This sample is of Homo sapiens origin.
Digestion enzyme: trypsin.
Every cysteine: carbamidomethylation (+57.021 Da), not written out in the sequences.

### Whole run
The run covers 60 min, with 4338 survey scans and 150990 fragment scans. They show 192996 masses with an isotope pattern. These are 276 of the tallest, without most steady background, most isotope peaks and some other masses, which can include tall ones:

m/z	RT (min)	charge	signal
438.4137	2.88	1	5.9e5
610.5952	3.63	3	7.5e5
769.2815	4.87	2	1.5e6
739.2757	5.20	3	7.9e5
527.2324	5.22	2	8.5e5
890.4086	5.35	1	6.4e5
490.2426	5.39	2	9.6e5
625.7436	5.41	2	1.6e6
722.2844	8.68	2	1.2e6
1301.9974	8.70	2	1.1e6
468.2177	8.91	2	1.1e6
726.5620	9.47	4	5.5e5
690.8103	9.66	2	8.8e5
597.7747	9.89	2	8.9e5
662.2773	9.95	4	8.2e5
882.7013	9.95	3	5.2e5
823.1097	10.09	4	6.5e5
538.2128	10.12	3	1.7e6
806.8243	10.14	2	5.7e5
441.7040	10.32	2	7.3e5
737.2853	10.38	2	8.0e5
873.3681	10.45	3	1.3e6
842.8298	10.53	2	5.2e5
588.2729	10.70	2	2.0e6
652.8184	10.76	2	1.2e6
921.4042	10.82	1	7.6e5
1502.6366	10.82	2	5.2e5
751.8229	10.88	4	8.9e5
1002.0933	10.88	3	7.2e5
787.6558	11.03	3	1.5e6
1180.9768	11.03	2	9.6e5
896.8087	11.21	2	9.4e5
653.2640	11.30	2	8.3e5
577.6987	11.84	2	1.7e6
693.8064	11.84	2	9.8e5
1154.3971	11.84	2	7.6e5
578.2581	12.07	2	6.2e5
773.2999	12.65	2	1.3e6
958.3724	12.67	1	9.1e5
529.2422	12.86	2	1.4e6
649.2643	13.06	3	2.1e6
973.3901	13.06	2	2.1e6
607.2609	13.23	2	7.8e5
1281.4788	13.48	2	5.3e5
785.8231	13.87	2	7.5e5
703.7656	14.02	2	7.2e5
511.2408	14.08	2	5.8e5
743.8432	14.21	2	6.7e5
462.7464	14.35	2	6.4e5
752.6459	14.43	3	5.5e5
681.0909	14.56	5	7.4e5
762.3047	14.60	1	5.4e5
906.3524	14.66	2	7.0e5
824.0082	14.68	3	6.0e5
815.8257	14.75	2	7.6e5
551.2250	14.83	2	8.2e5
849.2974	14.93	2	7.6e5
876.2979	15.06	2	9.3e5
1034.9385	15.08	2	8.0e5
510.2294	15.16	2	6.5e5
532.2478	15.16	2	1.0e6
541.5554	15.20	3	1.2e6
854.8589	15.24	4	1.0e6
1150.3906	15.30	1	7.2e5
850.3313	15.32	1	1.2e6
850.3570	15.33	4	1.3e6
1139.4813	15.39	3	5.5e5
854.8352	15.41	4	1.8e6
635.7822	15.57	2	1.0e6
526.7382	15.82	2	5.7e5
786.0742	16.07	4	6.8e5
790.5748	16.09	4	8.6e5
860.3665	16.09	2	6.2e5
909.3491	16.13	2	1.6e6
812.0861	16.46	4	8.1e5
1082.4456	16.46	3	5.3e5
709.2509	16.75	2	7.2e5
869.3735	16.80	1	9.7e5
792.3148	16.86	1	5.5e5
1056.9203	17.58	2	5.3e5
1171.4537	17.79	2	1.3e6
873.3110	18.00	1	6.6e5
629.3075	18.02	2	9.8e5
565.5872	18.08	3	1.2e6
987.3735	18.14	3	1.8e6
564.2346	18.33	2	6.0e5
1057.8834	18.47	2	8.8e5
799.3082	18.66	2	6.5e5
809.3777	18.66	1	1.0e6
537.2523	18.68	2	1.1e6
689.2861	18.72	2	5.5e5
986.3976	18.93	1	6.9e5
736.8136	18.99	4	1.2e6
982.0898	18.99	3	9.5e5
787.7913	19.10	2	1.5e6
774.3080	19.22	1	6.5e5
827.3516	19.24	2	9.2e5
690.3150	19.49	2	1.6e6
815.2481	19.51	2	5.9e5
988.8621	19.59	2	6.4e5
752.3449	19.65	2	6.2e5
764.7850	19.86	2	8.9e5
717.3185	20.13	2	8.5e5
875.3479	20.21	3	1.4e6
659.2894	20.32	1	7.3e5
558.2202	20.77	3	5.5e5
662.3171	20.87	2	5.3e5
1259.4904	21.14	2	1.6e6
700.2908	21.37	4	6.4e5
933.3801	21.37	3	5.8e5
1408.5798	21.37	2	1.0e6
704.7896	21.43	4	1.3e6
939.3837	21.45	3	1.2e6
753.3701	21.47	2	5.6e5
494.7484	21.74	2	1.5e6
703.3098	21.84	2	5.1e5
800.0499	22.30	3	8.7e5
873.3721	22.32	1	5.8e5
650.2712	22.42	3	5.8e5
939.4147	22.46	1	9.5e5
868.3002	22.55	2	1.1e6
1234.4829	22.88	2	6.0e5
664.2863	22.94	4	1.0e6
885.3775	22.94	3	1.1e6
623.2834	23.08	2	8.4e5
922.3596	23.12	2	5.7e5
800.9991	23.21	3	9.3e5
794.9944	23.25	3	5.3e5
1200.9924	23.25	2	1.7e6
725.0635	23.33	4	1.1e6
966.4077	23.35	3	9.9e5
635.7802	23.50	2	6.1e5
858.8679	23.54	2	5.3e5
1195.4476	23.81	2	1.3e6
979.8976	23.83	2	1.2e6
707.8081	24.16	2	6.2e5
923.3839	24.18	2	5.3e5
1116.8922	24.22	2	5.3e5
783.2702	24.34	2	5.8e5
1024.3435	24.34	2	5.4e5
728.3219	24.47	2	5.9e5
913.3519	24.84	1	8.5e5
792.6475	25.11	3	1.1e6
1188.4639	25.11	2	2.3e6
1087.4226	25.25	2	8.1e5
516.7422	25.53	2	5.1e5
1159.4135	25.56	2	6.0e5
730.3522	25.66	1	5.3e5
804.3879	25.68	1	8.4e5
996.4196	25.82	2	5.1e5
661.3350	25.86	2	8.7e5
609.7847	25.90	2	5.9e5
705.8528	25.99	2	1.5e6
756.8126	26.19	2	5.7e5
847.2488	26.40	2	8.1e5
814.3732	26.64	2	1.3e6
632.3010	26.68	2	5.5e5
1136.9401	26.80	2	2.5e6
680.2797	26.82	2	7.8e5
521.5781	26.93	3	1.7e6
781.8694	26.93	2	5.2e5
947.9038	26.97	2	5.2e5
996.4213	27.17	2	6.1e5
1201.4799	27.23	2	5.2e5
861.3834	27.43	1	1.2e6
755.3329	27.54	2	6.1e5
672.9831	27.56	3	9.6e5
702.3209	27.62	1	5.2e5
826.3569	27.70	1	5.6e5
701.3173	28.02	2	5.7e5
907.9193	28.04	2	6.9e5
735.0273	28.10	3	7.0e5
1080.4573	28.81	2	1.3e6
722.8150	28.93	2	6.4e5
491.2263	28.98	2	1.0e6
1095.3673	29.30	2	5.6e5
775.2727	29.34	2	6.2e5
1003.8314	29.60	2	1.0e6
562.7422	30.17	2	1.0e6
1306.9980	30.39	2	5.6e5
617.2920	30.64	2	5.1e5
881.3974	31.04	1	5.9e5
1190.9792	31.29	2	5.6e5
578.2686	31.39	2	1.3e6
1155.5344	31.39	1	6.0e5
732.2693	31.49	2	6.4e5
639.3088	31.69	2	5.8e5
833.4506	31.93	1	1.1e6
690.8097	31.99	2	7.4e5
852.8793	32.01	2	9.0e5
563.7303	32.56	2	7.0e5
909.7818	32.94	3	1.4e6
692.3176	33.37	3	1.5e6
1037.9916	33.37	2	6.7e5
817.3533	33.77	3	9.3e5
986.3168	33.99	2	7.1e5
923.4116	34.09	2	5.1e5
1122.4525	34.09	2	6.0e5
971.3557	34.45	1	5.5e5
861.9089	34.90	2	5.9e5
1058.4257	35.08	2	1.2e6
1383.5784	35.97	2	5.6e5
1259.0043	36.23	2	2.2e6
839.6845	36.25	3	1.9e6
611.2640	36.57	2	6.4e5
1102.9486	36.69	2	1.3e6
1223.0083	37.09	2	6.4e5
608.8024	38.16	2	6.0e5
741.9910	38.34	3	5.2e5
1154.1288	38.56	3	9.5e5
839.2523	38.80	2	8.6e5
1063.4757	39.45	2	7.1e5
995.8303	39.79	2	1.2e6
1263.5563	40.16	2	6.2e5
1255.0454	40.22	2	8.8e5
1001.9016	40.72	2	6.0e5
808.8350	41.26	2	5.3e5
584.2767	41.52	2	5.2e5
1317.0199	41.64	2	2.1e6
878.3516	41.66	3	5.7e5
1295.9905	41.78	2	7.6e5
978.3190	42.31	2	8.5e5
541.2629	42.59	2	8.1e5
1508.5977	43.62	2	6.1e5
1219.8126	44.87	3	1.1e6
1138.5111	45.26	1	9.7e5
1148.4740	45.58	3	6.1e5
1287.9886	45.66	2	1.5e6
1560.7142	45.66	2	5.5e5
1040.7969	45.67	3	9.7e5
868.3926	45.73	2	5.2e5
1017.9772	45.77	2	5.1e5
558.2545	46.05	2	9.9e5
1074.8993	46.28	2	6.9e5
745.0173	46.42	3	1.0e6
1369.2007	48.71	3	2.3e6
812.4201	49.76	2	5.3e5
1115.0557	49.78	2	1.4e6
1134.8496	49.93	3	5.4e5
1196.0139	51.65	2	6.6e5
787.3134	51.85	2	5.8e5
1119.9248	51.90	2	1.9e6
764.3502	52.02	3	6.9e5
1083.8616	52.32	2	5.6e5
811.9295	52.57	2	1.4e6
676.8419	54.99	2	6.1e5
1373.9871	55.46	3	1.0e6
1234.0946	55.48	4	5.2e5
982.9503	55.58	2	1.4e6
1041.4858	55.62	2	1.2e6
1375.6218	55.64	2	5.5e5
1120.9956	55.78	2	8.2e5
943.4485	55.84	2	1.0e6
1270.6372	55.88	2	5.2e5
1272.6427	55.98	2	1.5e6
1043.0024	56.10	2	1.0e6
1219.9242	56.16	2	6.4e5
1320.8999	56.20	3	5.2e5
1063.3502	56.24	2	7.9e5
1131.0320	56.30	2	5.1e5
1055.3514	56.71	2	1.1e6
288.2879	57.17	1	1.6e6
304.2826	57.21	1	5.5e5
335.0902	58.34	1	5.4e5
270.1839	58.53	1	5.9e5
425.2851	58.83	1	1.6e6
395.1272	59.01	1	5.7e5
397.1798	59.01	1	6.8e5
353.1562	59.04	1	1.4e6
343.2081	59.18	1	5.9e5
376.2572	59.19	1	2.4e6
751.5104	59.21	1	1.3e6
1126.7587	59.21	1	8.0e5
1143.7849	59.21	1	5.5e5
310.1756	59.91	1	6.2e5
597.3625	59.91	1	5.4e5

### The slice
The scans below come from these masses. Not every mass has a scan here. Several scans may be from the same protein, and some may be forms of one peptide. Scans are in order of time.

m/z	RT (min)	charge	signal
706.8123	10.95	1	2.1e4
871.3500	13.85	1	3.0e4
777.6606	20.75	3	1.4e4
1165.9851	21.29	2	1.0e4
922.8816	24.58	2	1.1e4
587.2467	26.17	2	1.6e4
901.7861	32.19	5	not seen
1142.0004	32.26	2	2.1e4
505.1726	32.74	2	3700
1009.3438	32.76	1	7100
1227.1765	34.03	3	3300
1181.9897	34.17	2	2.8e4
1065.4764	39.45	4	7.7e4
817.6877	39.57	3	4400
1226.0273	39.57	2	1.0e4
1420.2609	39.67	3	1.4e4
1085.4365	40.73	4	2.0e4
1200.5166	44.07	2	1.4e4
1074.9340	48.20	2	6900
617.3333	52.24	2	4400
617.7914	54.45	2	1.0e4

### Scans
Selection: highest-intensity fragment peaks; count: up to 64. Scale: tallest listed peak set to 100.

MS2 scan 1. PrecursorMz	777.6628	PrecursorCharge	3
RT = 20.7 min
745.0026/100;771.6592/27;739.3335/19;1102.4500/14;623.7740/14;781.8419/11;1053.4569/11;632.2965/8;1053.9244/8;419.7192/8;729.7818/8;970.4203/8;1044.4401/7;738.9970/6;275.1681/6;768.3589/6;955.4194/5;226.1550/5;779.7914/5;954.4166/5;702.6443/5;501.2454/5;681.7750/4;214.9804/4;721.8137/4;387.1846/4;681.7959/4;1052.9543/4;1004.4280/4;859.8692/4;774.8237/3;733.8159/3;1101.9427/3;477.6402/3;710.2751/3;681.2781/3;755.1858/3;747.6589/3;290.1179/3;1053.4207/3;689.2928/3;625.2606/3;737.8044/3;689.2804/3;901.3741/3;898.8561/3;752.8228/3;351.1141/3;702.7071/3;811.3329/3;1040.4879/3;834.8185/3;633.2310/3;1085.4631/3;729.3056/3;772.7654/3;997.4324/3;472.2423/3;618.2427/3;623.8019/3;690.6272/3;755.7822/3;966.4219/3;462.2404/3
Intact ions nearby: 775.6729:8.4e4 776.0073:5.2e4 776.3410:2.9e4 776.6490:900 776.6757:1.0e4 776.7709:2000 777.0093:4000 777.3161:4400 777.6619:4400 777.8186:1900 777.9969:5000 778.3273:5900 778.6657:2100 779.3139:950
Fragment ions: precursor-H3PO4+++ = 745.0026; precursor-H2O+++ = 771.6592; b_11++ = 623.7740; y_13++ = 781.8419; b_12-H3PO4++ = 632.2965; y_8 = 970.4203; y_2 = 275.1681; y_6 = 768.3589; b_9 isotope = 955.4194; b_2 = 226.1550; b_9 = 954.4166; b_12++ isotope = 681.7750; internal-PSTT = 387.1846; y_19-H3PO4++ = 1052.9543; y_18-H3PO4++ = 1004.4280; y_15-H3PO4++ = 859.8692; y_19++ = 1101.9427; b_12++ = 681.2781; y_18++ = 1053.4207; y_11++ = 689.2804; y_9 = 1085.4631
Ranking:
1. KPSTTS(ph)SGKYEDSDGCYLQK	0.40
2. KPSTTSS(ph)GKYEDSDGCYLQK	0.30
3. KPS(ph)TTSSGKYEDSDGCYLQK	0.10
4. KPST(ph)TSSGKYEDSDGCYLQK	0.05
5. another sequence or form	0.15
The doubt is over which residue is modified.
Protein: Cholecystokinin receptor type A (CCKAR, P32238)

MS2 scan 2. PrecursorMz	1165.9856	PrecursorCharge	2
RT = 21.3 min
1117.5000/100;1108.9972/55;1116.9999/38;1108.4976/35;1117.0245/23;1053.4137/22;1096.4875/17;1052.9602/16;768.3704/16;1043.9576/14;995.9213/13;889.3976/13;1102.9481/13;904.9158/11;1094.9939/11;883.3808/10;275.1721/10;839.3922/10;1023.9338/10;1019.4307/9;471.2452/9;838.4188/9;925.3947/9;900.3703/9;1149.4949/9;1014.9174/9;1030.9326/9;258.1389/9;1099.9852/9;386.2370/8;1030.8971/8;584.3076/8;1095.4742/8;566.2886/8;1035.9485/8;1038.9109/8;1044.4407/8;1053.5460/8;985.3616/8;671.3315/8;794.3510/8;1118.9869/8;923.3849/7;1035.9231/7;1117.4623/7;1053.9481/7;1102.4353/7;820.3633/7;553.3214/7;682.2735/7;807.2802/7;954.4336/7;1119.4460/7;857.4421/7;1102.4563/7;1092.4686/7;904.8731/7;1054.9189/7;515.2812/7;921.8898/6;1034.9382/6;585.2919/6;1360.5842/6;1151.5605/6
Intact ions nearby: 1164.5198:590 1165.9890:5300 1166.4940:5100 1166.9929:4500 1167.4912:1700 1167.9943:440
Fragment ions: b_10 = 1117.5000; precursor-H3PO4++ = 1116.9999; y_18++ = 1053.4137; y_19-H3PO4++ = 1052.9602; y_6 = 768.3704; b_19-H3PO4++ = 1043.9576; y_7 = 883.3808; y_2 = 275.1721; b_6-H3PO4 = 584.3076; b_7-H3PO4 = 671.3315; b_17-H3PO4++ = 923.3849; b_6 = 682.2735; b_9 = 954.4336; b_5 = 515.2812
Ranking:
1. KPSTTS(ph)SGKYEDSDGCYLQK	0.45
2. KPSTTSS(ph)GKYEDSDGCYLQK	0.25
3. KPSTTSSGKYEDS(ph)DGCYLQK	0.10
4. KPS(ph)TTSSGKYEDSDGCYLQK	0.10
The doubt is over which residue is modified.
Protein: Cholecystokinin receptor type A (CCKAR, P32238)

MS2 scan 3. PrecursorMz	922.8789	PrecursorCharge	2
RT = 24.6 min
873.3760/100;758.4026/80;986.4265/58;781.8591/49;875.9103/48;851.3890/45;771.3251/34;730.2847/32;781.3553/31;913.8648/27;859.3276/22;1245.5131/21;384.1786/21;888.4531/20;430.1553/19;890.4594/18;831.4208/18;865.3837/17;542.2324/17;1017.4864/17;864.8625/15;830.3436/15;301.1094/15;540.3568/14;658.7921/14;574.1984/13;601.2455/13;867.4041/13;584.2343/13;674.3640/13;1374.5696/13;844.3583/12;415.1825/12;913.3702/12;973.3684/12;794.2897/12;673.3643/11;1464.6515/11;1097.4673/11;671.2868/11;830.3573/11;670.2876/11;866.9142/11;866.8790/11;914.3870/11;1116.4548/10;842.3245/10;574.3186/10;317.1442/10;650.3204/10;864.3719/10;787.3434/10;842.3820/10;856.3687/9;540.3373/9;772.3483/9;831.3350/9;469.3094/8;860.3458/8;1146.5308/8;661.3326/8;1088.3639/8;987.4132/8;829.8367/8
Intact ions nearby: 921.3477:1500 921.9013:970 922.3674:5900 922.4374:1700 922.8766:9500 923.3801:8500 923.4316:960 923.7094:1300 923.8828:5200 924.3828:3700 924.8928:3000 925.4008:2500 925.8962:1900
Fragment ions: y_10 = 986.4265; y_7 = 771.3251; b_7 = 730.2847; precursor-H2O++ = 913.8648; b_8 = 859.3276; y_10-H3PO4 = 888.4531; y_9-H3PO4 = 831.4208; y_4 = 542.2324; y_11-H3PO4 = 1017.4864; y_16++ isotope = 830.3436; b_6 = 601.2455; internal-EVGE = 415.1825; b_10 = 973.3684; y_7-H3PO4 = 673.3643; y_11-H2O = 1097.4673; y_6 = 670.2876; internal-GGTT = 317.1442; a_8 = 831.3350; y_12-H3PO4 = 1146.5308; y_16++ = 829.8367
Ranking:
1. GEVGEEEEGGTTGASLS(ph)R	0.55
2. GEVGEEEEGGTTGAS(ph)LSR	0.40
The doubt is over which residue is modified.
Protein: Cholecystokinin receptor type A (CCKAR, P32238)

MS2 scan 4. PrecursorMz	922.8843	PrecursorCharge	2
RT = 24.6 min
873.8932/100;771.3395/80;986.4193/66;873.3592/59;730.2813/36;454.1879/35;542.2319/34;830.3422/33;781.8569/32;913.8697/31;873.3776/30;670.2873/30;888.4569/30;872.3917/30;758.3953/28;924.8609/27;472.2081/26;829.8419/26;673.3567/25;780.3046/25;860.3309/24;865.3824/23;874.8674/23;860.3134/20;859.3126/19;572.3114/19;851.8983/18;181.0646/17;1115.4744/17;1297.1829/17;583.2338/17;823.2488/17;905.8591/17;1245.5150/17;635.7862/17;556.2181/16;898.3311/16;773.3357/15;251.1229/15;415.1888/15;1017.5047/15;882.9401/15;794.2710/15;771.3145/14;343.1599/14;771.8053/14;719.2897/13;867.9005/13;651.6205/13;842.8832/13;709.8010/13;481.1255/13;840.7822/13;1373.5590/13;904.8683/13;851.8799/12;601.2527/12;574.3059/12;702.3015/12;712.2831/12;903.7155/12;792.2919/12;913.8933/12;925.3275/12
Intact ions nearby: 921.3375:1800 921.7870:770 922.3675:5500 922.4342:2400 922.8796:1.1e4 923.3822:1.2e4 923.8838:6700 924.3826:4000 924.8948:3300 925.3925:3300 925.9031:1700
Fragment ions: precursor-H3PO4++ = 873.8932; y_7 = 771.3395; y_10 = 986.4193; b_7 = 730.2813; b_5-H2O = 454.1879; y_4 = 542.2319; y_16++ isotope = 830.3422; precursor-H2O++ = 913.8697; y_6 = 670.2873; y_10-H3PO4 = 888.4569; y_8 = 872.3917; b_5 = 472.2081; y_16++ = 829.8419; y_7-H3PO4 = 673.3567; y_15++ = 780.3046; y_6-H3PO4 = 572.3114; y_11 = 1115.4744; b_6-H2O = 583.2338; b_9-H2O = 898.3311; y_11-H3PO4 = 1017.5047; y_15-H2O++ = 771.3145; b_4 = 343.1599; y_15-NH3++ = 771.8053; y_13 = 1373.5590; b_6 = 601.2527; b_7-H2O = 712.2831
Ranking:
1. GEVGEEEEGGTTGASLS(ph)R	0.70
2. GEVGEEEEGGTTGAS(ph)LSR	0.25
The doubt is over which residue is modified.
Protein: Cholecystokinin receptor type A (CCKAR, P32238)

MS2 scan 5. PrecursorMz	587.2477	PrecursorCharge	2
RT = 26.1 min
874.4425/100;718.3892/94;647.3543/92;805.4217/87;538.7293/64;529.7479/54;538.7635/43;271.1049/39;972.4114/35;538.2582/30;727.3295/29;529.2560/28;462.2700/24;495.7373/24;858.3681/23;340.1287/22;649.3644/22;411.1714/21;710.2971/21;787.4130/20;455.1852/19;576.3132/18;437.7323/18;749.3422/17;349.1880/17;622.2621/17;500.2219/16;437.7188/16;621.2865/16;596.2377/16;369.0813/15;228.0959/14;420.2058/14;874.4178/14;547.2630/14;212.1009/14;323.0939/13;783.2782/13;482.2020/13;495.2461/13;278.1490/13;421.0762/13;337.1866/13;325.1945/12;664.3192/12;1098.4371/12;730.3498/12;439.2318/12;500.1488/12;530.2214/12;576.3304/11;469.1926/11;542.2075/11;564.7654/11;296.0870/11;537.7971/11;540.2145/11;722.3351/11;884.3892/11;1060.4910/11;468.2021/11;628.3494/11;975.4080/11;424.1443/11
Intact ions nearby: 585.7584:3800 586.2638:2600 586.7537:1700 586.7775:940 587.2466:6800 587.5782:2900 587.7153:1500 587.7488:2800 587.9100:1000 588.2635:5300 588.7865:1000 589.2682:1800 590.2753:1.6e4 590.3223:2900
Fragment ions: y_9-H3PO4 = 874.4425; y_7 = 718.3892; y_6 = 647.3543; y_8 = 805.4217; b_3-H3PO4 = 271.1049; y_9 = 972.4114; precursor-H3PO4++ = 538.2582; b_8-H3PO4 = 727.3295; y_4 = 462.2700; b_9-H3PO4 = 858.3681; y_8-H2O = 787.4130; y_5 = 576.3132; y_9-H3PO4++ = 437.7323; y_3 = 349.1880; b_3 = 369.0813
Ranking:
1. SNS(ph)SAANLMAK	0.85
2. S(ph)NSSAANLMAK	0.10
The doubt is over which residue is modified.
Protein: Cholecystokinin receptor type A (CCKAR, P32238)

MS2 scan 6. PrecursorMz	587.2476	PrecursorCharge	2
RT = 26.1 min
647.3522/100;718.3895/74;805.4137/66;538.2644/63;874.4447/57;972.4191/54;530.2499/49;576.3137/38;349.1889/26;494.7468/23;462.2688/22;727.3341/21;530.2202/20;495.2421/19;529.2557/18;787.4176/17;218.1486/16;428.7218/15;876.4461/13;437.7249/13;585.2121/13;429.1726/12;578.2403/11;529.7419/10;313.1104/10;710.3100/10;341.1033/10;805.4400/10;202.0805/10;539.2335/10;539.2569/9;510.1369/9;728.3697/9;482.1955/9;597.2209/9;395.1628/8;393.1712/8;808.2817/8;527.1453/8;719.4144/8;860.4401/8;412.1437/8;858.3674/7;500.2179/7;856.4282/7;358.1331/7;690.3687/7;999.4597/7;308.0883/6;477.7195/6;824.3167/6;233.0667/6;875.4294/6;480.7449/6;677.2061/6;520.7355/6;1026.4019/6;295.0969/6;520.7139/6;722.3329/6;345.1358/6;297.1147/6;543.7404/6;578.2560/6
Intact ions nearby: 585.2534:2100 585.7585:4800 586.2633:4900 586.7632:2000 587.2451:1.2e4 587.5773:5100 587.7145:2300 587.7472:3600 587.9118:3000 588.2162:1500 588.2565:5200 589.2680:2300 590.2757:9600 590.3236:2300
Same precursor as scan 5 and at about the same time. The peaks in common include that scan's y_3, y_4, y_5, y_6, y_7, y_8 and y_9.
Fragment ions: y_6 = 647.3522; y_7 = 718.3895; y_8 = 805.4137; precursor-H3PO4++ = 538.2644; y_9-H3PO4 = 874.4447; y_9 = 972.4191; y_5 = 576.3137; y_3 = 349.1889; y_10-H3PO4++ = 494.7468; y_4 = 462.2688; b_8-H3PO4 = 727.3341; y_8-H2O = 787.4176; y_2 = 218.1486; y_9-H3PO4++ = 437.7249; b_5-H3PO4 = 429.1726; precursor-H2O++ = 578.2403; b_2 = 202.0805; b_8-NH3 = 808.2817; b_5 = 527.1453; b_9-H3PO4 = 858.3674; b_4-H3PO4 = 358.1331; y_10++ = 543.7404
Ranking:
1. SNS(ph)SAANLMAK	0.80
2. SNSS(ph)AANLMAK	0.15
The doubt is over which residue is modified.
Protein: Cholecystokinin receptor type A (CCKAR, P32238)

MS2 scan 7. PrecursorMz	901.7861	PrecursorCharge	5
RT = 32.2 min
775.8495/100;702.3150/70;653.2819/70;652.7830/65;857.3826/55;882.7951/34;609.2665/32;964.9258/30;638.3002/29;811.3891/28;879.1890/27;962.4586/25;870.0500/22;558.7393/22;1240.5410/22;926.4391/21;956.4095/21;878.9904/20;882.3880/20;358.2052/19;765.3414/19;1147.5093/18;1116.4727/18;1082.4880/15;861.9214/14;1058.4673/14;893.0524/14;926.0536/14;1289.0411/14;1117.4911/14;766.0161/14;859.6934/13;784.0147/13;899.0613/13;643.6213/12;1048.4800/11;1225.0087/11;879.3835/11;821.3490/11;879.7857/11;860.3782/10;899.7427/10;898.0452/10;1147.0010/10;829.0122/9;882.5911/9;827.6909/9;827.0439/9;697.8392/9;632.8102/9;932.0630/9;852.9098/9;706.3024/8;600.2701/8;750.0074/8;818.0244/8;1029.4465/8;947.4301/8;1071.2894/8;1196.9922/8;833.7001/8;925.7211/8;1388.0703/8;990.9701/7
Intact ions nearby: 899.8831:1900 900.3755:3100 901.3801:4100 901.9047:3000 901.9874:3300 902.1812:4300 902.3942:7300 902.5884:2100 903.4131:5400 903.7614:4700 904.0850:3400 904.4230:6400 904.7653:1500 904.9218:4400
Fragment ions: y_14++ = 775.8495; y_13++ = 702.3150; y_12++ isotope = 653.2819; y_12++ = 652.7830; y_15++ = 857.3826; y_11++ = 609.2665; y_17++ = 964.9258; y_6 = 638.3002; b_14++ = 811.3891; y_10++ = 558.7393; b_16++ = 926.4391; y_17-NH3++ = 956.4095; b_3 = 358.2052; b_21-H3PO4++ isotope = 1147.5093; y_10 = 1116.4727; b_20-H3PO4++ = 1082.4880; b_15++ = 861.9214; b_23++ = 1289.0411; b_23+++ = 859.6934; y_17+++ = 643.6213; b_21-H3PO4++ = 1147.0010; b_11++ = 632.8102; b_15-H2O++ = 852.9098; y_11-H2O++ = 600.2701; y_18++ = 1029.4465; y_21-H2O++ = 1196.9922; b_25-NH3++ = 1388.0703
Ranking:
1. TKQPQENTTHVEEVTEAGDS(ph)EGEQSYFVSTPDEHPGGHDR	0.75
2. TKQPQENTTHVEEVT(ph)EAGDSEGEQSYFVSTPDEHPGGHDR	0.10
3. another sequence or form	0.15
The doubt is over which residue is modified.
Protein: Synemin (SYNM, O15061)

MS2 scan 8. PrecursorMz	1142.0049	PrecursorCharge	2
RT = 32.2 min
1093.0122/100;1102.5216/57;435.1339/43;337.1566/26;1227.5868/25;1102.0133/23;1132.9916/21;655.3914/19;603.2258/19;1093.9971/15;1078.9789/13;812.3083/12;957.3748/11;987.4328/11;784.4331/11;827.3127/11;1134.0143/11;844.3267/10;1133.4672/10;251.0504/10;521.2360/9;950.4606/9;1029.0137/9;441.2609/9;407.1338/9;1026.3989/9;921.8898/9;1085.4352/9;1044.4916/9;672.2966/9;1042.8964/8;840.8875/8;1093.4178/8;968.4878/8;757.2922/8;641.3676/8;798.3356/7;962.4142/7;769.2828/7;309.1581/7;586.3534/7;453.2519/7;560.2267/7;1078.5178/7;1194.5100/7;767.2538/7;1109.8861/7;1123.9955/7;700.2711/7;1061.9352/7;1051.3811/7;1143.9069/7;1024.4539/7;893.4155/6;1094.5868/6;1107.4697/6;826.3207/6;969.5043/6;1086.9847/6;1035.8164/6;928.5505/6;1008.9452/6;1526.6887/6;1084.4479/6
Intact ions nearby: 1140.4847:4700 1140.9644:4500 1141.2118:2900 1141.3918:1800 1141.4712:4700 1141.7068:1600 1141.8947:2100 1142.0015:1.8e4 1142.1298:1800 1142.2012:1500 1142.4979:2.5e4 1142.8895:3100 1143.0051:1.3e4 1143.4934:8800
Fragment ions: precursor-H3PO4++ = 1093.0122; b_3 = 435.1339; b_3-H3PO4 = 337.1566; y_13 = 1227.5868; precursor-H2O++ = 1132.9916; y_7 = 655.3914; b_5 = 603.2258; y_8 = 784.4331; b_8-NH3 = 827.3127; b_8 = 844.3267; precursor-NH3++ = 1133.4672; a_3 = 407.1338; y_18++ = 840.8875; b_7 = 757.2922; b_6 = 700.2711; b_8-H2O = 826.3207; y_11 = 969.5043; y_16 = 1526.6887
Ranking:
1. (pyro)-QRS(ph)PAPGSPDEEGGAEAPAAGIR	0.90
Protein: Synemin (SYNM, O15061)

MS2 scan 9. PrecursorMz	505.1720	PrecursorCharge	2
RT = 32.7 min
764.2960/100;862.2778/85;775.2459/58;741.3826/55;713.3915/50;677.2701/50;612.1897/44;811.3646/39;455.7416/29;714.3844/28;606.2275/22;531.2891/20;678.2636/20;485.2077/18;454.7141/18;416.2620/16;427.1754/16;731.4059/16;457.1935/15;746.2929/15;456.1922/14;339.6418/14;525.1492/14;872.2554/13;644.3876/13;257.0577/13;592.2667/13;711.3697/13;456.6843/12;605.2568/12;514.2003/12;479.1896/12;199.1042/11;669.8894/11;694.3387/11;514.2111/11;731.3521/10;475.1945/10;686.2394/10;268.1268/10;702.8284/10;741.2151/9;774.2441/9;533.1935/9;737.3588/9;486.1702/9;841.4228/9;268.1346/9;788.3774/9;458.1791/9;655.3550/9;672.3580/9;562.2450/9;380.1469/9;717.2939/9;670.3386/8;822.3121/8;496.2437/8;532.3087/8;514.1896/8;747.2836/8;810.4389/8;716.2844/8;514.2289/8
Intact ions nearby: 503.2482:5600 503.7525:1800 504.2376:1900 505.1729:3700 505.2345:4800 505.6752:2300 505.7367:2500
Fragment ions: y_7-H3PO4 = 764.2960; y_7 = 862.2778; y_6 = 775.2459; y_6-H3PO4 = 677.2701; y_5 = 612.1897; b_4 = 485.2077; y_4-H3PO4 = 427.1754; precursor-H3PO4++ = 456.1922; y_4 = 525.1492; y_2 = 257.0577; y_5-H3PO4 = 514.2111; internal-SYSH = 475.1945; b_7-H3PO4 = 822.3121
Ranking:
1. FSYSHMS(ph)A	0.95
Protein: Cholecystokinin receptor type A (CCKAR, P32238)

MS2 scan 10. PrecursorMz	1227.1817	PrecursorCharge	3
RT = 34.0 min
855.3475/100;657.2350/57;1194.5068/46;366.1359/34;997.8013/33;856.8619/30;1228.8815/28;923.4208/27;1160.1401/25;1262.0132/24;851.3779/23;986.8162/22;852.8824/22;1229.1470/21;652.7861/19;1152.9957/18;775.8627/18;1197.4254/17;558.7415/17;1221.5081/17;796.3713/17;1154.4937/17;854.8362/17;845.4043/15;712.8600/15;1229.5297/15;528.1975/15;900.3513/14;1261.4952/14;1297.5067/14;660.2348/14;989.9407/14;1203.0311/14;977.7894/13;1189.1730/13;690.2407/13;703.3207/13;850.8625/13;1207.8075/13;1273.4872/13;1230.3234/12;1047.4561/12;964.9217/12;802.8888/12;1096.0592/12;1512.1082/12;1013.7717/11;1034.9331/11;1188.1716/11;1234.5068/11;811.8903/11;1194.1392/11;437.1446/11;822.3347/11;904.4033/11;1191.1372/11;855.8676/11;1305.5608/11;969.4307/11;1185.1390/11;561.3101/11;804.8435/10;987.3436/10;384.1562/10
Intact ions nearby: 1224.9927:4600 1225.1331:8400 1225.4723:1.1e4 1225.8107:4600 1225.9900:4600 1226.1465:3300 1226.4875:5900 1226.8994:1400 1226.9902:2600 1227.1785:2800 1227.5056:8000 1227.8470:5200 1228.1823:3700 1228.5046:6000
Fragment ions: precursor-H3PO4+++ = 1194.5068; y_12++ = 652.7861; y_14++ = 775.8627; y_10++ = 558.7415; precursor-NH3+++ = 1221.5081; y_17++ = 964.9217; b_11 = 1234.5068; y_8 = 904.4033
Ranking:
1. T(ph)THVEEVTEAGDSEGEQSYFVSTPDEHPGGHDR	0.30
2. TTHVEEVT(ph)EAGDSEGEQSYFVSTPDEHPGGHDR	0.05
3. TT(ph)HVEEVTEAGDSEGEQSYFVSTPDEHPGGHDR	0.05
4. another sequence or form	0.60
The doubt is over which residue is modified.
Protein: Synemin (SYNM, O15061), if the peptide is right

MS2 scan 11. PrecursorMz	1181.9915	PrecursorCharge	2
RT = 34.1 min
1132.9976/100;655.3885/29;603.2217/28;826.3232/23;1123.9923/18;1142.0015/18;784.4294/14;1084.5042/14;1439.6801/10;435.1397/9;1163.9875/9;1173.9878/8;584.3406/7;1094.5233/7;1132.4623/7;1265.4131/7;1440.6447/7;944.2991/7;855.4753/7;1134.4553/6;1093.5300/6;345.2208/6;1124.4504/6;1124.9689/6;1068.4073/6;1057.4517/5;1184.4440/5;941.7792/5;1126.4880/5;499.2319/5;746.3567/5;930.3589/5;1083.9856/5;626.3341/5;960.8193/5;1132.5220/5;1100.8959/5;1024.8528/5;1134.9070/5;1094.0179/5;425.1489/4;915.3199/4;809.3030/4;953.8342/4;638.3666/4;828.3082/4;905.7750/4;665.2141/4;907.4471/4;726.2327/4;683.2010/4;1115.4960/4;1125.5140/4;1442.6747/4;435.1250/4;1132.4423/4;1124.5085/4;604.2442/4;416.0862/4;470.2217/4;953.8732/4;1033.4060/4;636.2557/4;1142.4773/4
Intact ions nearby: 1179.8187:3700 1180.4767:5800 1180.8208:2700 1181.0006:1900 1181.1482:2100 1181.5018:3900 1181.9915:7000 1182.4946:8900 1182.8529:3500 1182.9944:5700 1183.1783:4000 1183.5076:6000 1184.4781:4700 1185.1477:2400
Against scan 8, the neutral mass is about 79.97 Da heavier. Shared peaks include scan 8's b_3, b_5, y_7 and y_8.
Fragment ions: precursor-H3PO4++ = 1132.9976; y_7 = 655.3885; b_5 = 603.2217; b_8-H3PO4 = 826.3232; y_8 = 784.4294; y_15 = 1439.6801; b_3 = 435.1397; y_6 = 584.3406; b_11 = 1265.4131; y_9 = 855.4753; y_3 = 345.2208; y_22++ = 1126.4880; y_7-NH3 = 638.3666
Ranking:
1. (pyro)-QRS(ph)PAPGS(ph)PDEEGGAEAPAAGIR	0.90
Protein: Synemin (SYNM, O15061)

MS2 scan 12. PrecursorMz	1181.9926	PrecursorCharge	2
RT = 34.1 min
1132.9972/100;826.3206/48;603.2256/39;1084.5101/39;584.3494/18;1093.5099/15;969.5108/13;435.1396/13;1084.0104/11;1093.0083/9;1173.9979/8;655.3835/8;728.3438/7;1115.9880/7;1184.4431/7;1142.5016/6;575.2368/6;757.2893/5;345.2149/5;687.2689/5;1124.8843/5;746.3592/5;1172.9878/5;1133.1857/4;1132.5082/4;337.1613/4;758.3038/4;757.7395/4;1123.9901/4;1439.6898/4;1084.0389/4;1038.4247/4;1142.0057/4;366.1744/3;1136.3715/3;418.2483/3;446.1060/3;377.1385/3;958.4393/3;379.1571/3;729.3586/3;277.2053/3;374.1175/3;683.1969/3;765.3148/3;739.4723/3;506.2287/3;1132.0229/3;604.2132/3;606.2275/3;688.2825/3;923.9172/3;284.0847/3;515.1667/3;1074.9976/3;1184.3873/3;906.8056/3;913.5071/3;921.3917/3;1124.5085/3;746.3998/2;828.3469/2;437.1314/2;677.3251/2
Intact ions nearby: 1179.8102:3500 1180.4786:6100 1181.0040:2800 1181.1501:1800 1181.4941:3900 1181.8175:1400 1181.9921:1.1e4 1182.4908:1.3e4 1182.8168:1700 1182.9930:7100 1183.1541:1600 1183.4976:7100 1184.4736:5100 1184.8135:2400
The same precursor as scan 11 and at about the same time. Shared peaks include that scan's b_3, b_5, y_6, y_7 and y_15.
Fragment ions: precursor-H3PO4++ = 1132.9972; b_8-H3PO4 = 826.3206; b_5 = 603.2256; y_6 = 584.3494; y_11 = 969.5108; b_3 = 435.1396; y_7 = 655.3835; b_7 = 757.2893; precursor-H2O++ = 1172.9878; b_3-H3PO4 = 337.1613; y_15 = 1439.6898; b_10-H3PO4 = 1038.4247; b_10 = 1136.3715; internal-DEE = 374.1175; b_4-NH3 = 515.1667
Ranking:
1. (pyro)-QRS(ph)PAPGS(ph)PDEEGGAEAPAAGIR	0.90
Protein: Synemin (SYNM, O15061)

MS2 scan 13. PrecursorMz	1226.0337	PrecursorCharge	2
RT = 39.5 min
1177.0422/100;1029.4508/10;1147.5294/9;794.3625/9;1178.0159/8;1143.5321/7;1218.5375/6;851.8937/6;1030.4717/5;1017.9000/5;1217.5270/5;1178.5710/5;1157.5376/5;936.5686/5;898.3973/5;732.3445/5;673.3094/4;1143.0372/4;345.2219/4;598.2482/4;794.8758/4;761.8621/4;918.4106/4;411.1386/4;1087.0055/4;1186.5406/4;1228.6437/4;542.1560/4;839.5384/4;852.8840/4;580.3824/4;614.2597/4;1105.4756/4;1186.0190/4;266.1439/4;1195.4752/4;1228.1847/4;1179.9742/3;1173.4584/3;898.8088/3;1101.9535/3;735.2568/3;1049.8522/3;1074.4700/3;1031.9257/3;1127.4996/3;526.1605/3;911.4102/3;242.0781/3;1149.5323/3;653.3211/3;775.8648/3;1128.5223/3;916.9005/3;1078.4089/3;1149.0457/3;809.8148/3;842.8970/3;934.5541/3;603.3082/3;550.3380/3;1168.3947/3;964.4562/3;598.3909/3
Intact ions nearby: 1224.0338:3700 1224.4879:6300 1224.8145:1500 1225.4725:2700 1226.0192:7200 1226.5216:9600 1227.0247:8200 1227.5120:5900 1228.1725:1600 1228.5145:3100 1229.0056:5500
Fragment ions: precursor-H3PO4++ = 1177.0422; y_18++ = 1029.4508; y_14++ = 794.3625; y_15++ = 851.8937; precursor-NH3++ = 1217.5270; y_6 = 732.3445; y_3 = 345.2219; y_8 = 918.4106; y_11-NH3 = 1186.5406; b_19-NH3++ = 1101.9535; y_5 = 603.3082
Ranking:
1. S(ph)LLPEEDRNNVGEGEEEELGR	0.90
Protein: FHF complex subunit HOOK-interacting protein 1B (FHIP1B, Q8N612)

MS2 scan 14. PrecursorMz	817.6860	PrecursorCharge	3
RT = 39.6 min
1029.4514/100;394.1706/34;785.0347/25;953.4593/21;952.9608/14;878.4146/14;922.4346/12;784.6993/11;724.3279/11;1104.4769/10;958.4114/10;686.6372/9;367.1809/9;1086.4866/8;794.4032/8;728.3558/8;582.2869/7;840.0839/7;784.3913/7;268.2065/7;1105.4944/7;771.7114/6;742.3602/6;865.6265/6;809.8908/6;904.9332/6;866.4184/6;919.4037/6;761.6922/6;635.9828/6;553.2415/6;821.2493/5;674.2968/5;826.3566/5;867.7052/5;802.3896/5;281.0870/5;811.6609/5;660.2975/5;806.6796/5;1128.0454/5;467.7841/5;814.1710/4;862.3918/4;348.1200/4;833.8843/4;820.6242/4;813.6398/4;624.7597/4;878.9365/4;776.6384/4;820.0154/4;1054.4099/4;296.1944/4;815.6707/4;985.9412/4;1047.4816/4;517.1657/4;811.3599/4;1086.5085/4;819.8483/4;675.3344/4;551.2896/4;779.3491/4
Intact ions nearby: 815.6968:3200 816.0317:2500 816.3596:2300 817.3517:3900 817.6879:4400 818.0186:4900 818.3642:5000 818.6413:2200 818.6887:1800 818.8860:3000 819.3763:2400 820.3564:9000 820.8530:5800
Fragment ions: y_18++ = 1029.4514; b_3 = 394.1706; precursor-H3PO4+++ = 785.0347; y_19+++ = 724.3279; y_10 = 1104.4769; y_18+++ = 686.6372; b_11++ = 674.2968; b_2 = 281.0870; b_10++ = 624.7597; b_3-H3PO4 = 296.1944; b_15-H3PO4++ = 811.3599
Ranking:
1. S(ph)LLPEEDRNNVGEGEEEELGR	0.60
2. another sequence or form	0.40
Protein: FHF complex subunit HOOK-interacting protein 1B (FHIP1B, Q8N612), if the peptide is right

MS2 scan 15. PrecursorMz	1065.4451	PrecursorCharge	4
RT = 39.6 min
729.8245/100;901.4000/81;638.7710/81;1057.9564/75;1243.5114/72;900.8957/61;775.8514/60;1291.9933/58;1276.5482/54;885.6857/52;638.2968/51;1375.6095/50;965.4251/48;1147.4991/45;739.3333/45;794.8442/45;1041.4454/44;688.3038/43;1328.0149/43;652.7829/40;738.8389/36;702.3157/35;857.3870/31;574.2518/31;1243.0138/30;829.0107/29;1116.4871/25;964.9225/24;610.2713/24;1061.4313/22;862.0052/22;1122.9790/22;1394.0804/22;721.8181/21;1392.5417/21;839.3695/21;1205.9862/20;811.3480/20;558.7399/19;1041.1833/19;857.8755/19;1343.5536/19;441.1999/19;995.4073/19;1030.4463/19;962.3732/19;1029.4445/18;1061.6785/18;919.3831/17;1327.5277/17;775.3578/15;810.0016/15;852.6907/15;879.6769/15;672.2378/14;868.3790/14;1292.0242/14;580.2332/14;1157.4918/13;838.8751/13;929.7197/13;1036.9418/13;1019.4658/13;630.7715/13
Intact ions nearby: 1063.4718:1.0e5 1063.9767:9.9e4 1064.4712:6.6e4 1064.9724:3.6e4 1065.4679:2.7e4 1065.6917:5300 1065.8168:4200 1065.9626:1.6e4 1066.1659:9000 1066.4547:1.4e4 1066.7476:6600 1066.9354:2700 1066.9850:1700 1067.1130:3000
Fragment ions: b_13-H2O++ = 729.8245; y_16++ isotope = 901.4000; b_11++ = 638.7710; y_19++ = 1057.9564; y_23-H3PO4++ isotope = 1243.5114; y_16++ = 900.8957; y_14++ = 775.8514; y_23++ = 1291.9933; b_11 = 1276.5482; y_6 = 638.2968; b_12 = 1375.6095; y_17++ isotope = 965.4251; b_10 = 1147.4991; b_14-NH3++ = 794.8442; b_12++ = 688.3038; y_12++ = 652.7829; b_13++ = 738.8389; y_13++ = 702.3157; y_15++ = 857.3870; b_10++ = 574.2518; y_23-H3PO4++ = 1243.0138; y_10 = 1116.4871; y_17++ = 964.9225; b_15++ isotope = 839.3695; y_21++ = 1205.9862; y_10++ = 558.7399; y_18++ = 1029.4445; b_8 = 919.3831; y_24++ = 1327.5277; y_7 = 775.3578; b_5 = 580.2332; b_15++ = 838.8751
Ranking:
1. (pyro)-QPQENTTHVEEVTEAGDS(ph)EGEQSYFVSTPDEHPGGHDR	0.98
Protein: Synemin (SYNM, O15061)

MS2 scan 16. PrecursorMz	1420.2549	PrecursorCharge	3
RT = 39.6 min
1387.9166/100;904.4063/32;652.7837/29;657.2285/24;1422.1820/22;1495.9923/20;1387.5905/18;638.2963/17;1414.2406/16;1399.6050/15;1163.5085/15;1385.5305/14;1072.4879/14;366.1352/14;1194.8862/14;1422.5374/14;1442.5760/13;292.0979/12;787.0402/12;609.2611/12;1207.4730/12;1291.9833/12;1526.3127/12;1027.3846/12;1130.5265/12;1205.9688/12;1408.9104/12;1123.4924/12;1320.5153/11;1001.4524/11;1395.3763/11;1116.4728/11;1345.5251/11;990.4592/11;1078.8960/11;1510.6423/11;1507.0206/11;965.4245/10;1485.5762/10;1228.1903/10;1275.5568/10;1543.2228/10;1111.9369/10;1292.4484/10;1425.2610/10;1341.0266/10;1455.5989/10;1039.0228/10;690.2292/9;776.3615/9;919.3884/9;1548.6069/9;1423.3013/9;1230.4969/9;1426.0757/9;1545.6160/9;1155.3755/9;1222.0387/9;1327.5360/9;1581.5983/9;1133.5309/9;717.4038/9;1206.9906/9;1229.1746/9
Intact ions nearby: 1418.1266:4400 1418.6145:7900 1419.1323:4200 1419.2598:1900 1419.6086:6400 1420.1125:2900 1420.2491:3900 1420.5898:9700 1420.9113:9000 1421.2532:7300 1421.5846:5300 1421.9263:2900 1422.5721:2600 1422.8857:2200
Fragment ions: y_8 = 904.4063; y_12++ = 652.7837; precursor-H3PO4+++ = 1387.5905; y_6 = 638.2963; precursor-H2O+++ = 1414.2406; y_26++ = 1442.5760; y_11++ = 609.2611; y_23++ = 1291.9833; y_21++ = 1205.9688; y_10 = 1116.4728; b_8 = 919.3884; y_24++ = 1327.5360
Ranking:
1. (pyro)-QPQENTTHVEEVTEAGDSEGEQSY(ph)FVSTPDEHPGGHDR	0.40
2. (pyro)-QPQENTTHVEEVTEAGDSEGEQS(ph)YFVSTPDEHPGGHDR	0.20
3. (pyro)-QPQENTTHVEEVTEAGDS(ph)EGEQSYFVSTPDEHPGGHDR	0.15
4. (pyro)-QPQENTTHVEEVTEAGDSEGEQSYFVS(ph)TPDEHPGGHDR	0.05
5. another sequence or form	0.20
The doubt is over which residue is modified.
Protein: Synemin (SYNM, O15061), if the peptide is right

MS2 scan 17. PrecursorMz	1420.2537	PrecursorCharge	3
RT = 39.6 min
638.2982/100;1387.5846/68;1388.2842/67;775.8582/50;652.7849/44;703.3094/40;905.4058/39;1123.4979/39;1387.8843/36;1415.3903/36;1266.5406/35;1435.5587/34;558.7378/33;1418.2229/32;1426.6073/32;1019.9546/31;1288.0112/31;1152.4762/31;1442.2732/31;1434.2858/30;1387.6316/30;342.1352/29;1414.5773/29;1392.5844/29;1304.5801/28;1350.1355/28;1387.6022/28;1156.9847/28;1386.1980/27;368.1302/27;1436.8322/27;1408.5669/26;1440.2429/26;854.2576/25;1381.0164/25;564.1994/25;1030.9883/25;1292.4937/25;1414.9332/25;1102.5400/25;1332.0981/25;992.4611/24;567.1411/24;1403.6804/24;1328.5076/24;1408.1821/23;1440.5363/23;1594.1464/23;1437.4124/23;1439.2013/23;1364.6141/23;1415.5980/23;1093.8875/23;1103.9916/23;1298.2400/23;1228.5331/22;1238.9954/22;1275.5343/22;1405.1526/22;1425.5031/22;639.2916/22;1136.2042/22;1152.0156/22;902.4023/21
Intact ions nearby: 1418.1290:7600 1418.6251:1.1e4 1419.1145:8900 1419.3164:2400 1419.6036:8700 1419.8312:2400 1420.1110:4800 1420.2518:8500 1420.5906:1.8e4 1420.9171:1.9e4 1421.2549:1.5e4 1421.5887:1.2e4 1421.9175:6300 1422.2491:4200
Fragment ions: y_6 = 638.2982; precursor-H3PO4+++ = 1387.5846; y_14++ = 775.8582; y_12++ = 652.7849; y_10++ = 558.7378; precursor-NH3+++ = 1414.5773; y_12 = 1304.5801; y_21-H2O++ = 1156.9847
Ranking:
1. (pyro)-QPQENT(ph)THVEEVTEAGDSEGEQSYFVSTPDEHPGGHDR	0.20
2. (pyro)-QPQENTT(ph)HVEEVTEAGDSEGEQSYFVSTPDEHPGGHDR	0.20
3. (pyro)-QPQENTTHVEEVTEAGDS(ph)EGEQSYFVSTPDEHPGGHDR	0.05
4. another sequence or form	0.55
The doubt is over which residue is modified.
Protein: Synemin (SYNM, O15061), if the peptide is right

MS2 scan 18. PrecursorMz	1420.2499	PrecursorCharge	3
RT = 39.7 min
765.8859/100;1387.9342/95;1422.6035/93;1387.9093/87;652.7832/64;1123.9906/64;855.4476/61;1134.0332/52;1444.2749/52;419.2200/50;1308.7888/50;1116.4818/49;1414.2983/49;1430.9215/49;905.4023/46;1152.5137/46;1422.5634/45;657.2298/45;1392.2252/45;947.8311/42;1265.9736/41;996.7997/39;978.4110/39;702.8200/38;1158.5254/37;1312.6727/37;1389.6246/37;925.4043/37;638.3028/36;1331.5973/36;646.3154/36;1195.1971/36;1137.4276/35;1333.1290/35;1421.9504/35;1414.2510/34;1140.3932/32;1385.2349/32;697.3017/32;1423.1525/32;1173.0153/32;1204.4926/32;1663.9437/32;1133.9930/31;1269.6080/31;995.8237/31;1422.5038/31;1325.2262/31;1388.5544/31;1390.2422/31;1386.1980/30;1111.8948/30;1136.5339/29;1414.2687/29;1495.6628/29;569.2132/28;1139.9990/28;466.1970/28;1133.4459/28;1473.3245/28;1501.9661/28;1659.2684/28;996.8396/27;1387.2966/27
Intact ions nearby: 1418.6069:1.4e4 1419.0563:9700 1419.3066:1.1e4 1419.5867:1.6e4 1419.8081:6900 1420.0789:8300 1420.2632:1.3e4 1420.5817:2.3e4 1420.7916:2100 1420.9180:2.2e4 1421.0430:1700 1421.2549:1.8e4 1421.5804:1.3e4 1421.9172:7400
Fragment ions: y_12++ = 652.7832; y_10 = 1116.4818; y_6 = 638.3028; precursor-H2O+++ = 1414.2510; b_4 = 466.1970
Ranking:
1. (pyro)-QPQENTT(ph)HVEEVTEAGDSEGEQSYFVSTPDEHPGGHDR	0.35
2. (pyro)-QPQENT(ph)THVEEVTEAGDSEGEQSYFVSTPDEHPGGHDR	0.20
3. another sequence or form	0.45
The doubt is over which residue is modified.
Protein: Synemin (SYNM, O15061), if the peptide is right

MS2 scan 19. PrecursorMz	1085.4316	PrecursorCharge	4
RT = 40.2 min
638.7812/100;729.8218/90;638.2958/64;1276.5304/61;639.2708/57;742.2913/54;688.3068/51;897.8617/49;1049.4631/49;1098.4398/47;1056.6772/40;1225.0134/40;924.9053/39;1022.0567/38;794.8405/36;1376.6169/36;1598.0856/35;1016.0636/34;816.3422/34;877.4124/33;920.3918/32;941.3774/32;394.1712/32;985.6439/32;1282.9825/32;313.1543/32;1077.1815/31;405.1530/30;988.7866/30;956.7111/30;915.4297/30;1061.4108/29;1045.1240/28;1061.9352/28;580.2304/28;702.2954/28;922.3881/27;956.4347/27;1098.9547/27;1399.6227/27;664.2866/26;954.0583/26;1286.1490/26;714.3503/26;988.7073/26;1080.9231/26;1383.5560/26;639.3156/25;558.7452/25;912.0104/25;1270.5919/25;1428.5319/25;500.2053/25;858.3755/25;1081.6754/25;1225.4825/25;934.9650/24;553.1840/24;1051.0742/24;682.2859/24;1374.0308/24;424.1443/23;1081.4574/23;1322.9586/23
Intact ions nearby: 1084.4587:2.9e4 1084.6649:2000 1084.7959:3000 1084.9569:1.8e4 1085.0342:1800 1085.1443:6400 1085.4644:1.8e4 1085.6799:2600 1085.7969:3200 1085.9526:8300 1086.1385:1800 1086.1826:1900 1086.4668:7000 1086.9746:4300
Fragment ions: no ion series assigned
Ranking: no confident match

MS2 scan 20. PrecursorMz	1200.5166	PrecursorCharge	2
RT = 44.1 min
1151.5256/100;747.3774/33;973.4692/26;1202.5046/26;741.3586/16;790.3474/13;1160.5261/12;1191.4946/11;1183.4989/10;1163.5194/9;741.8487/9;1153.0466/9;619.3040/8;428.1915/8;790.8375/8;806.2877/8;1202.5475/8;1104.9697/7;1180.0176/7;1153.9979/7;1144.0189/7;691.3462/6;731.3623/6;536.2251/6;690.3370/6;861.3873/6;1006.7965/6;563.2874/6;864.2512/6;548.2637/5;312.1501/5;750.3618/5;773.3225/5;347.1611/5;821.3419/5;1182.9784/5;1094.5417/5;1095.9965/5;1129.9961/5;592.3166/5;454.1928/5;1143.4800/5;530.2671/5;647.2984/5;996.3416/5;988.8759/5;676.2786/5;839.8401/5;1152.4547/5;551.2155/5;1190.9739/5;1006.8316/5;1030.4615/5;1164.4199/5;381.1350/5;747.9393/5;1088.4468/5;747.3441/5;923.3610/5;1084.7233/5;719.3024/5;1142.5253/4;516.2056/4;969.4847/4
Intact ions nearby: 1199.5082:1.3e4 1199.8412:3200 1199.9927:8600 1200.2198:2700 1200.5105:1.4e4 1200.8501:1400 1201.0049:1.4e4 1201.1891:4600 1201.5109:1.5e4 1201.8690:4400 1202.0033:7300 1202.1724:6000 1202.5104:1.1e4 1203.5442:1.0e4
Fragment ions: precursor-H3PO4++ = 1151.5256; y_7 = 747.3774; y_9 = 973.4692; y_14-H3PO4++ = 741.3586; y_14++ = 790.3474; precursor-H2O++ = 1191.4946; b_10 = 1163.5194; b_4-H2O = 428.1915; y_5 = 563.2874; b_7 = 821.3419
Ranking:
1. TWSAPYDGERPS(ph)PEPSPFGSR	0.90
Protein: FHF complex subunit HOOK-interacting protein 1B (FHIP1B, Q8N612)

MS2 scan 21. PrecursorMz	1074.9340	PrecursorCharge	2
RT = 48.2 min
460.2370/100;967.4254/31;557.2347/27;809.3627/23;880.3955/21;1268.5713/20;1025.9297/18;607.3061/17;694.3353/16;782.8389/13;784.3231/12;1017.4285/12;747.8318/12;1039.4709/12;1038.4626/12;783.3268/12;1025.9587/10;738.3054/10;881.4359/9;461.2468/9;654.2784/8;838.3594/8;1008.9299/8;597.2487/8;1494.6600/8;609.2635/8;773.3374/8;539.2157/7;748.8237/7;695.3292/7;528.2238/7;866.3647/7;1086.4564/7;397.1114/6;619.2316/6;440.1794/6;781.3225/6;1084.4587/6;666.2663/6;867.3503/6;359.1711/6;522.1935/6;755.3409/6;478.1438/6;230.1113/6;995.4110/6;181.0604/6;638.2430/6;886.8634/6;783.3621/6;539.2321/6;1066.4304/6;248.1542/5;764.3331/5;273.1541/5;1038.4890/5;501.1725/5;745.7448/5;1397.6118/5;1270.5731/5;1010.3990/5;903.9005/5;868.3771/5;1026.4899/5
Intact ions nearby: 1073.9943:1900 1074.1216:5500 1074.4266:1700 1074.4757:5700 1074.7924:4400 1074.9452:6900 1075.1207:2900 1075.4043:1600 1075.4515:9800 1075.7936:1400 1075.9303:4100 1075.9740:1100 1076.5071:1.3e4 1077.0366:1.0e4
Fragment ions: y_4 = 460.2370; y_9 = 967.4254; b_5-H3PO4 = 557.2347; y_7 = 809.3627; y_8 = 880.3955; y_12 = 1268.5713; y_5 = 607.3061; y_6 = 694.3353; y_14++ = 747.8318; y_10 isotope = 1039.4709; y_10 = 1038.4626; b_7-H3PO4 = 783.3268; precursor-H3PO4++ = 1025.9587; b_6-H3PO4 = 654.2784; y_14 = 1494.6600; internal-PETEA = 528.2238; internal-TQS(ph) = 397.1114; b_10-H3PO4 = 1084.4587; internal-TQ = 230.1113; y_16-NH3++ = 886.8634; precursor-NH3++ = 1066.4304; y_2 = 248.1542; y_13 = 1397.6118; y_18-H2O++ = 1010.3990
Ranking:
1. (pyro)-QFTQS(ph)PETEASADSFPDTK	0.95
Protein: Synemin (SYNM, O15061)

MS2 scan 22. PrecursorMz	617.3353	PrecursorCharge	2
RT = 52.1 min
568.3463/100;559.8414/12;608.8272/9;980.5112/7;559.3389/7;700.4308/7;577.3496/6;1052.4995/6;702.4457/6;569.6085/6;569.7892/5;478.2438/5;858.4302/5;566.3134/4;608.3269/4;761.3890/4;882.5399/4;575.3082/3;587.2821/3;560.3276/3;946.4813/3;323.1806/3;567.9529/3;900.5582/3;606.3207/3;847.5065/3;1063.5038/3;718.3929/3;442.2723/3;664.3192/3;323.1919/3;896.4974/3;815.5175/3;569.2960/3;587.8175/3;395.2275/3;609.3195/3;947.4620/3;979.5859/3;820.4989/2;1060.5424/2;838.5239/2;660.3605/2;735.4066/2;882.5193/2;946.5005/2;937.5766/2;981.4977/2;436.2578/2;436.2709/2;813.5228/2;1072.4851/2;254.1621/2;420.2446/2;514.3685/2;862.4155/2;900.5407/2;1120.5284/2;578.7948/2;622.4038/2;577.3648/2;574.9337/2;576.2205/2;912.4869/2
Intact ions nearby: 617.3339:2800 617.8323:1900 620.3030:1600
Fragment ions: precursor-H3PO4++ = 568.3463; precursor-NH3++ = 608.8272; y_8 = 980.5112; y_6 = 700.4308; precursor-H2O++ = 608.3269; y_8-H3PO4 = 882.5399; b_8 = 946.4813; b_3-H3PO4 = 323.1806; y_9-H3PO4 = 979.5859; y_9-NH3 = 1060.5424; b_7-H3PO4 = 735.4066; b_4-H3PO4 = 436.2709; y_7 = 813.5228; b_2 = 254.1621; y_4 = 514.3685
Ranking:
1. RPS(ph)LGELLLR	0.99
Protein: FHF complex subunit HOOK-interacting protein 1B (FHIP1B, Q8N612)

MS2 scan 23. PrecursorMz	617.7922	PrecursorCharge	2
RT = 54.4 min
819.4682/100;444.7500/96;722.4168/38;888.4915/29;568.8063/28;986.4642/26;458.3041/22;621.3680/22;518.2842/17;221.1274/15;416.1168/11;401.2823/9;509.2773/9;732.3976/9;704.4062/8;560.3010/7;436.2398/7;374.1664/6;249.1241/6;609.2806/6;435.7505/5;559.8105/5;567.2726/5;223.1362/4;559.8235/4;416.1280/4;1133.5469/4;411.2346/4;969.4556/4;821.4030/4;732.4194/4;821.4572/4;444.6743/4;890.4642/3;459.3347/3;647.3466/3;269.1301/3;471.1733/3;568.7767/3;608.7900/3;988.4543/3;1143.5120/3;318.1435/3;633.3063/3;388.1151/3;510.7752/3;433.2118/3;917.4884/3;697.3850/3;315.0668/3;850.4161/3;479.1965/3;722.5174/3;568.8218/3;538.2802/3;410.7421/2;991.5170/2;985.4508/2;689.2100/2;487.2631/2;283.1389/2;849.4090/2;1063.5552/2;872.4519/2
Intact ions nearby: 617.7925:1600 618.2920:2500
Fragment ions: y_7 = 819.4682; y_8-H3PO4++ = 444.7500; y_6 = 722.4168; y_8-H3PO4 = 888.4915; precursor-H3PO4++ = 568.8063; y_8 = 986.4642; y_4 = 458.3041; y_5 = 621.3680; y_9-H3PO4++ = 518.2842; a_2 = 221.1274; b_3 = 416.1168; y_3 = 401.2823; y_6-H2O = 704.4062; b_2 = 249.1241; precursor-NH3++ = 609.2806; y_9++ = 567.2726; y_9 = 1133.5469; y_8-NH3 = 969.4556; precursor-H2O++ = 608.7900; b_3-H3PO4 = 318.1435; b_8-H3PO4 = 849.4090
Ranking:
1. TFS(ph)PTYGLLR	0.99
Protein: Synemin (SYNM, O15061)

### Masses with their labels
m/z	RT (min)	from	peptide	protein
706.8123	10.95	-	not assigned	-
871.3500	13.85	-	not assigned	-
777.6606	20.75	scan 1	KPSTTS(ph)SGKYEDSDGCYLQK (site uncertain)	CCKAR
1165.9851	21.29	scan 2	KPSTTS(ph)SGKYEDSDGCYLQK (site uncertain)	CCKAR
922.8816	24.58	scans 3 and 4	GEVGEEEEGGTTGASLS(ph)R (site uncertain)	CCKAR
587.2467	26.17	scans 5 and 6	SNS(ph)SAANLMAK (site uncertain)	CCKAR
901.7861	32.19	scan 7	TKQPQENTTHVEEVTEAGDS(ph)EGEQSYFVSTPDEHPGGHDR (site uncertain)	SYNM
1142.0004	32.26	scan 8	(pyro)-QRS(ph)PAPGSPDEEGGAEAPAAGIR	SYNM
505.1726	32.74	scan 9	FSYSHMS(ph)A	CCKAR
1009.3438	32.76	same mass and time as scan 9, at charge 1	FSYSHMS(ph)A	CCKAR
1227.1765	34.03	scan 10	T(ph)THVEEVTEAGDSEGEQSYFVSTPDEHPGGHDR (only a guess)	SYNM, if the peptide is right
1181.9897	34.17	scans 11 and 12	(pyro)-QRS(ph)PAPGS(ph)PDEEGGAEAPAAGIR	SYNM
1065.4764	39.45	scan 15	(pyro)-QPQENTTHVEEVTEAGDS(ph)EGEQSYFVSTPDEHPGGHDR	SYNM
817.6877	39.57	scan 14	S(ph)LLPEEDRNNVGEGEEEELGR (uncertain)	FHIP1B, if the peptide is right
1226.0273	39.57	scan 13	S(ph)LLPEEDRNNVGEGEEEELGR	FHIP1B
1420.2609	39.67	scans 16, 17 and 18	(pyro)-QPQENTTHVEEVTEAGDSEGEQSY(ph)FVSTPDEHPGGHDR (only a guess)	SYNM, if the peptide is right
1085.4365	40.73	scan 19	not assigned	-
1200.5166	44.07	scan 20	TWSAPYDGERPS(ph)PEPSPFGSR	FHIP1B
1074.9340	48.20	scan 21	(pyro)-QFTQS(ph)PETEASADSFPDTK	SYNM
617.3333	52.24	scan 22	RPS(ph)LGELLLR	FHIP1B
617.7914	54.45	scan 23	TFS(ph)PTYGLLR	SYNM

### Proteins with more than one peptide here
- Scans 1, 2, 3, 4, 5, 6 and 9: 4 peptides of Cholecystokinin receptor type A (CCKAR, P32238). These scans cover residues 254-273, 298-308 and 398-423 of its 428 residues.
- Scans 7, 8, 11, 12, 15, 21 and 23: 5 peptides of Synemin (SYNM, O15061). These scans cover residues 427-436, 649-667, 805-844 and 1042-1064 of its 1565 residues. Scans 10, 16, 17 and 18 may belong here too.
- Scans 13, 20 and 22: 3 peptides of FHF complex subunit HOOK-interacting protein 1B (FHIP1B, Q8N612). These scans cover residues 571-591, 596-616 and 857-866 of its 972 residues. Scan 14 may belong here too.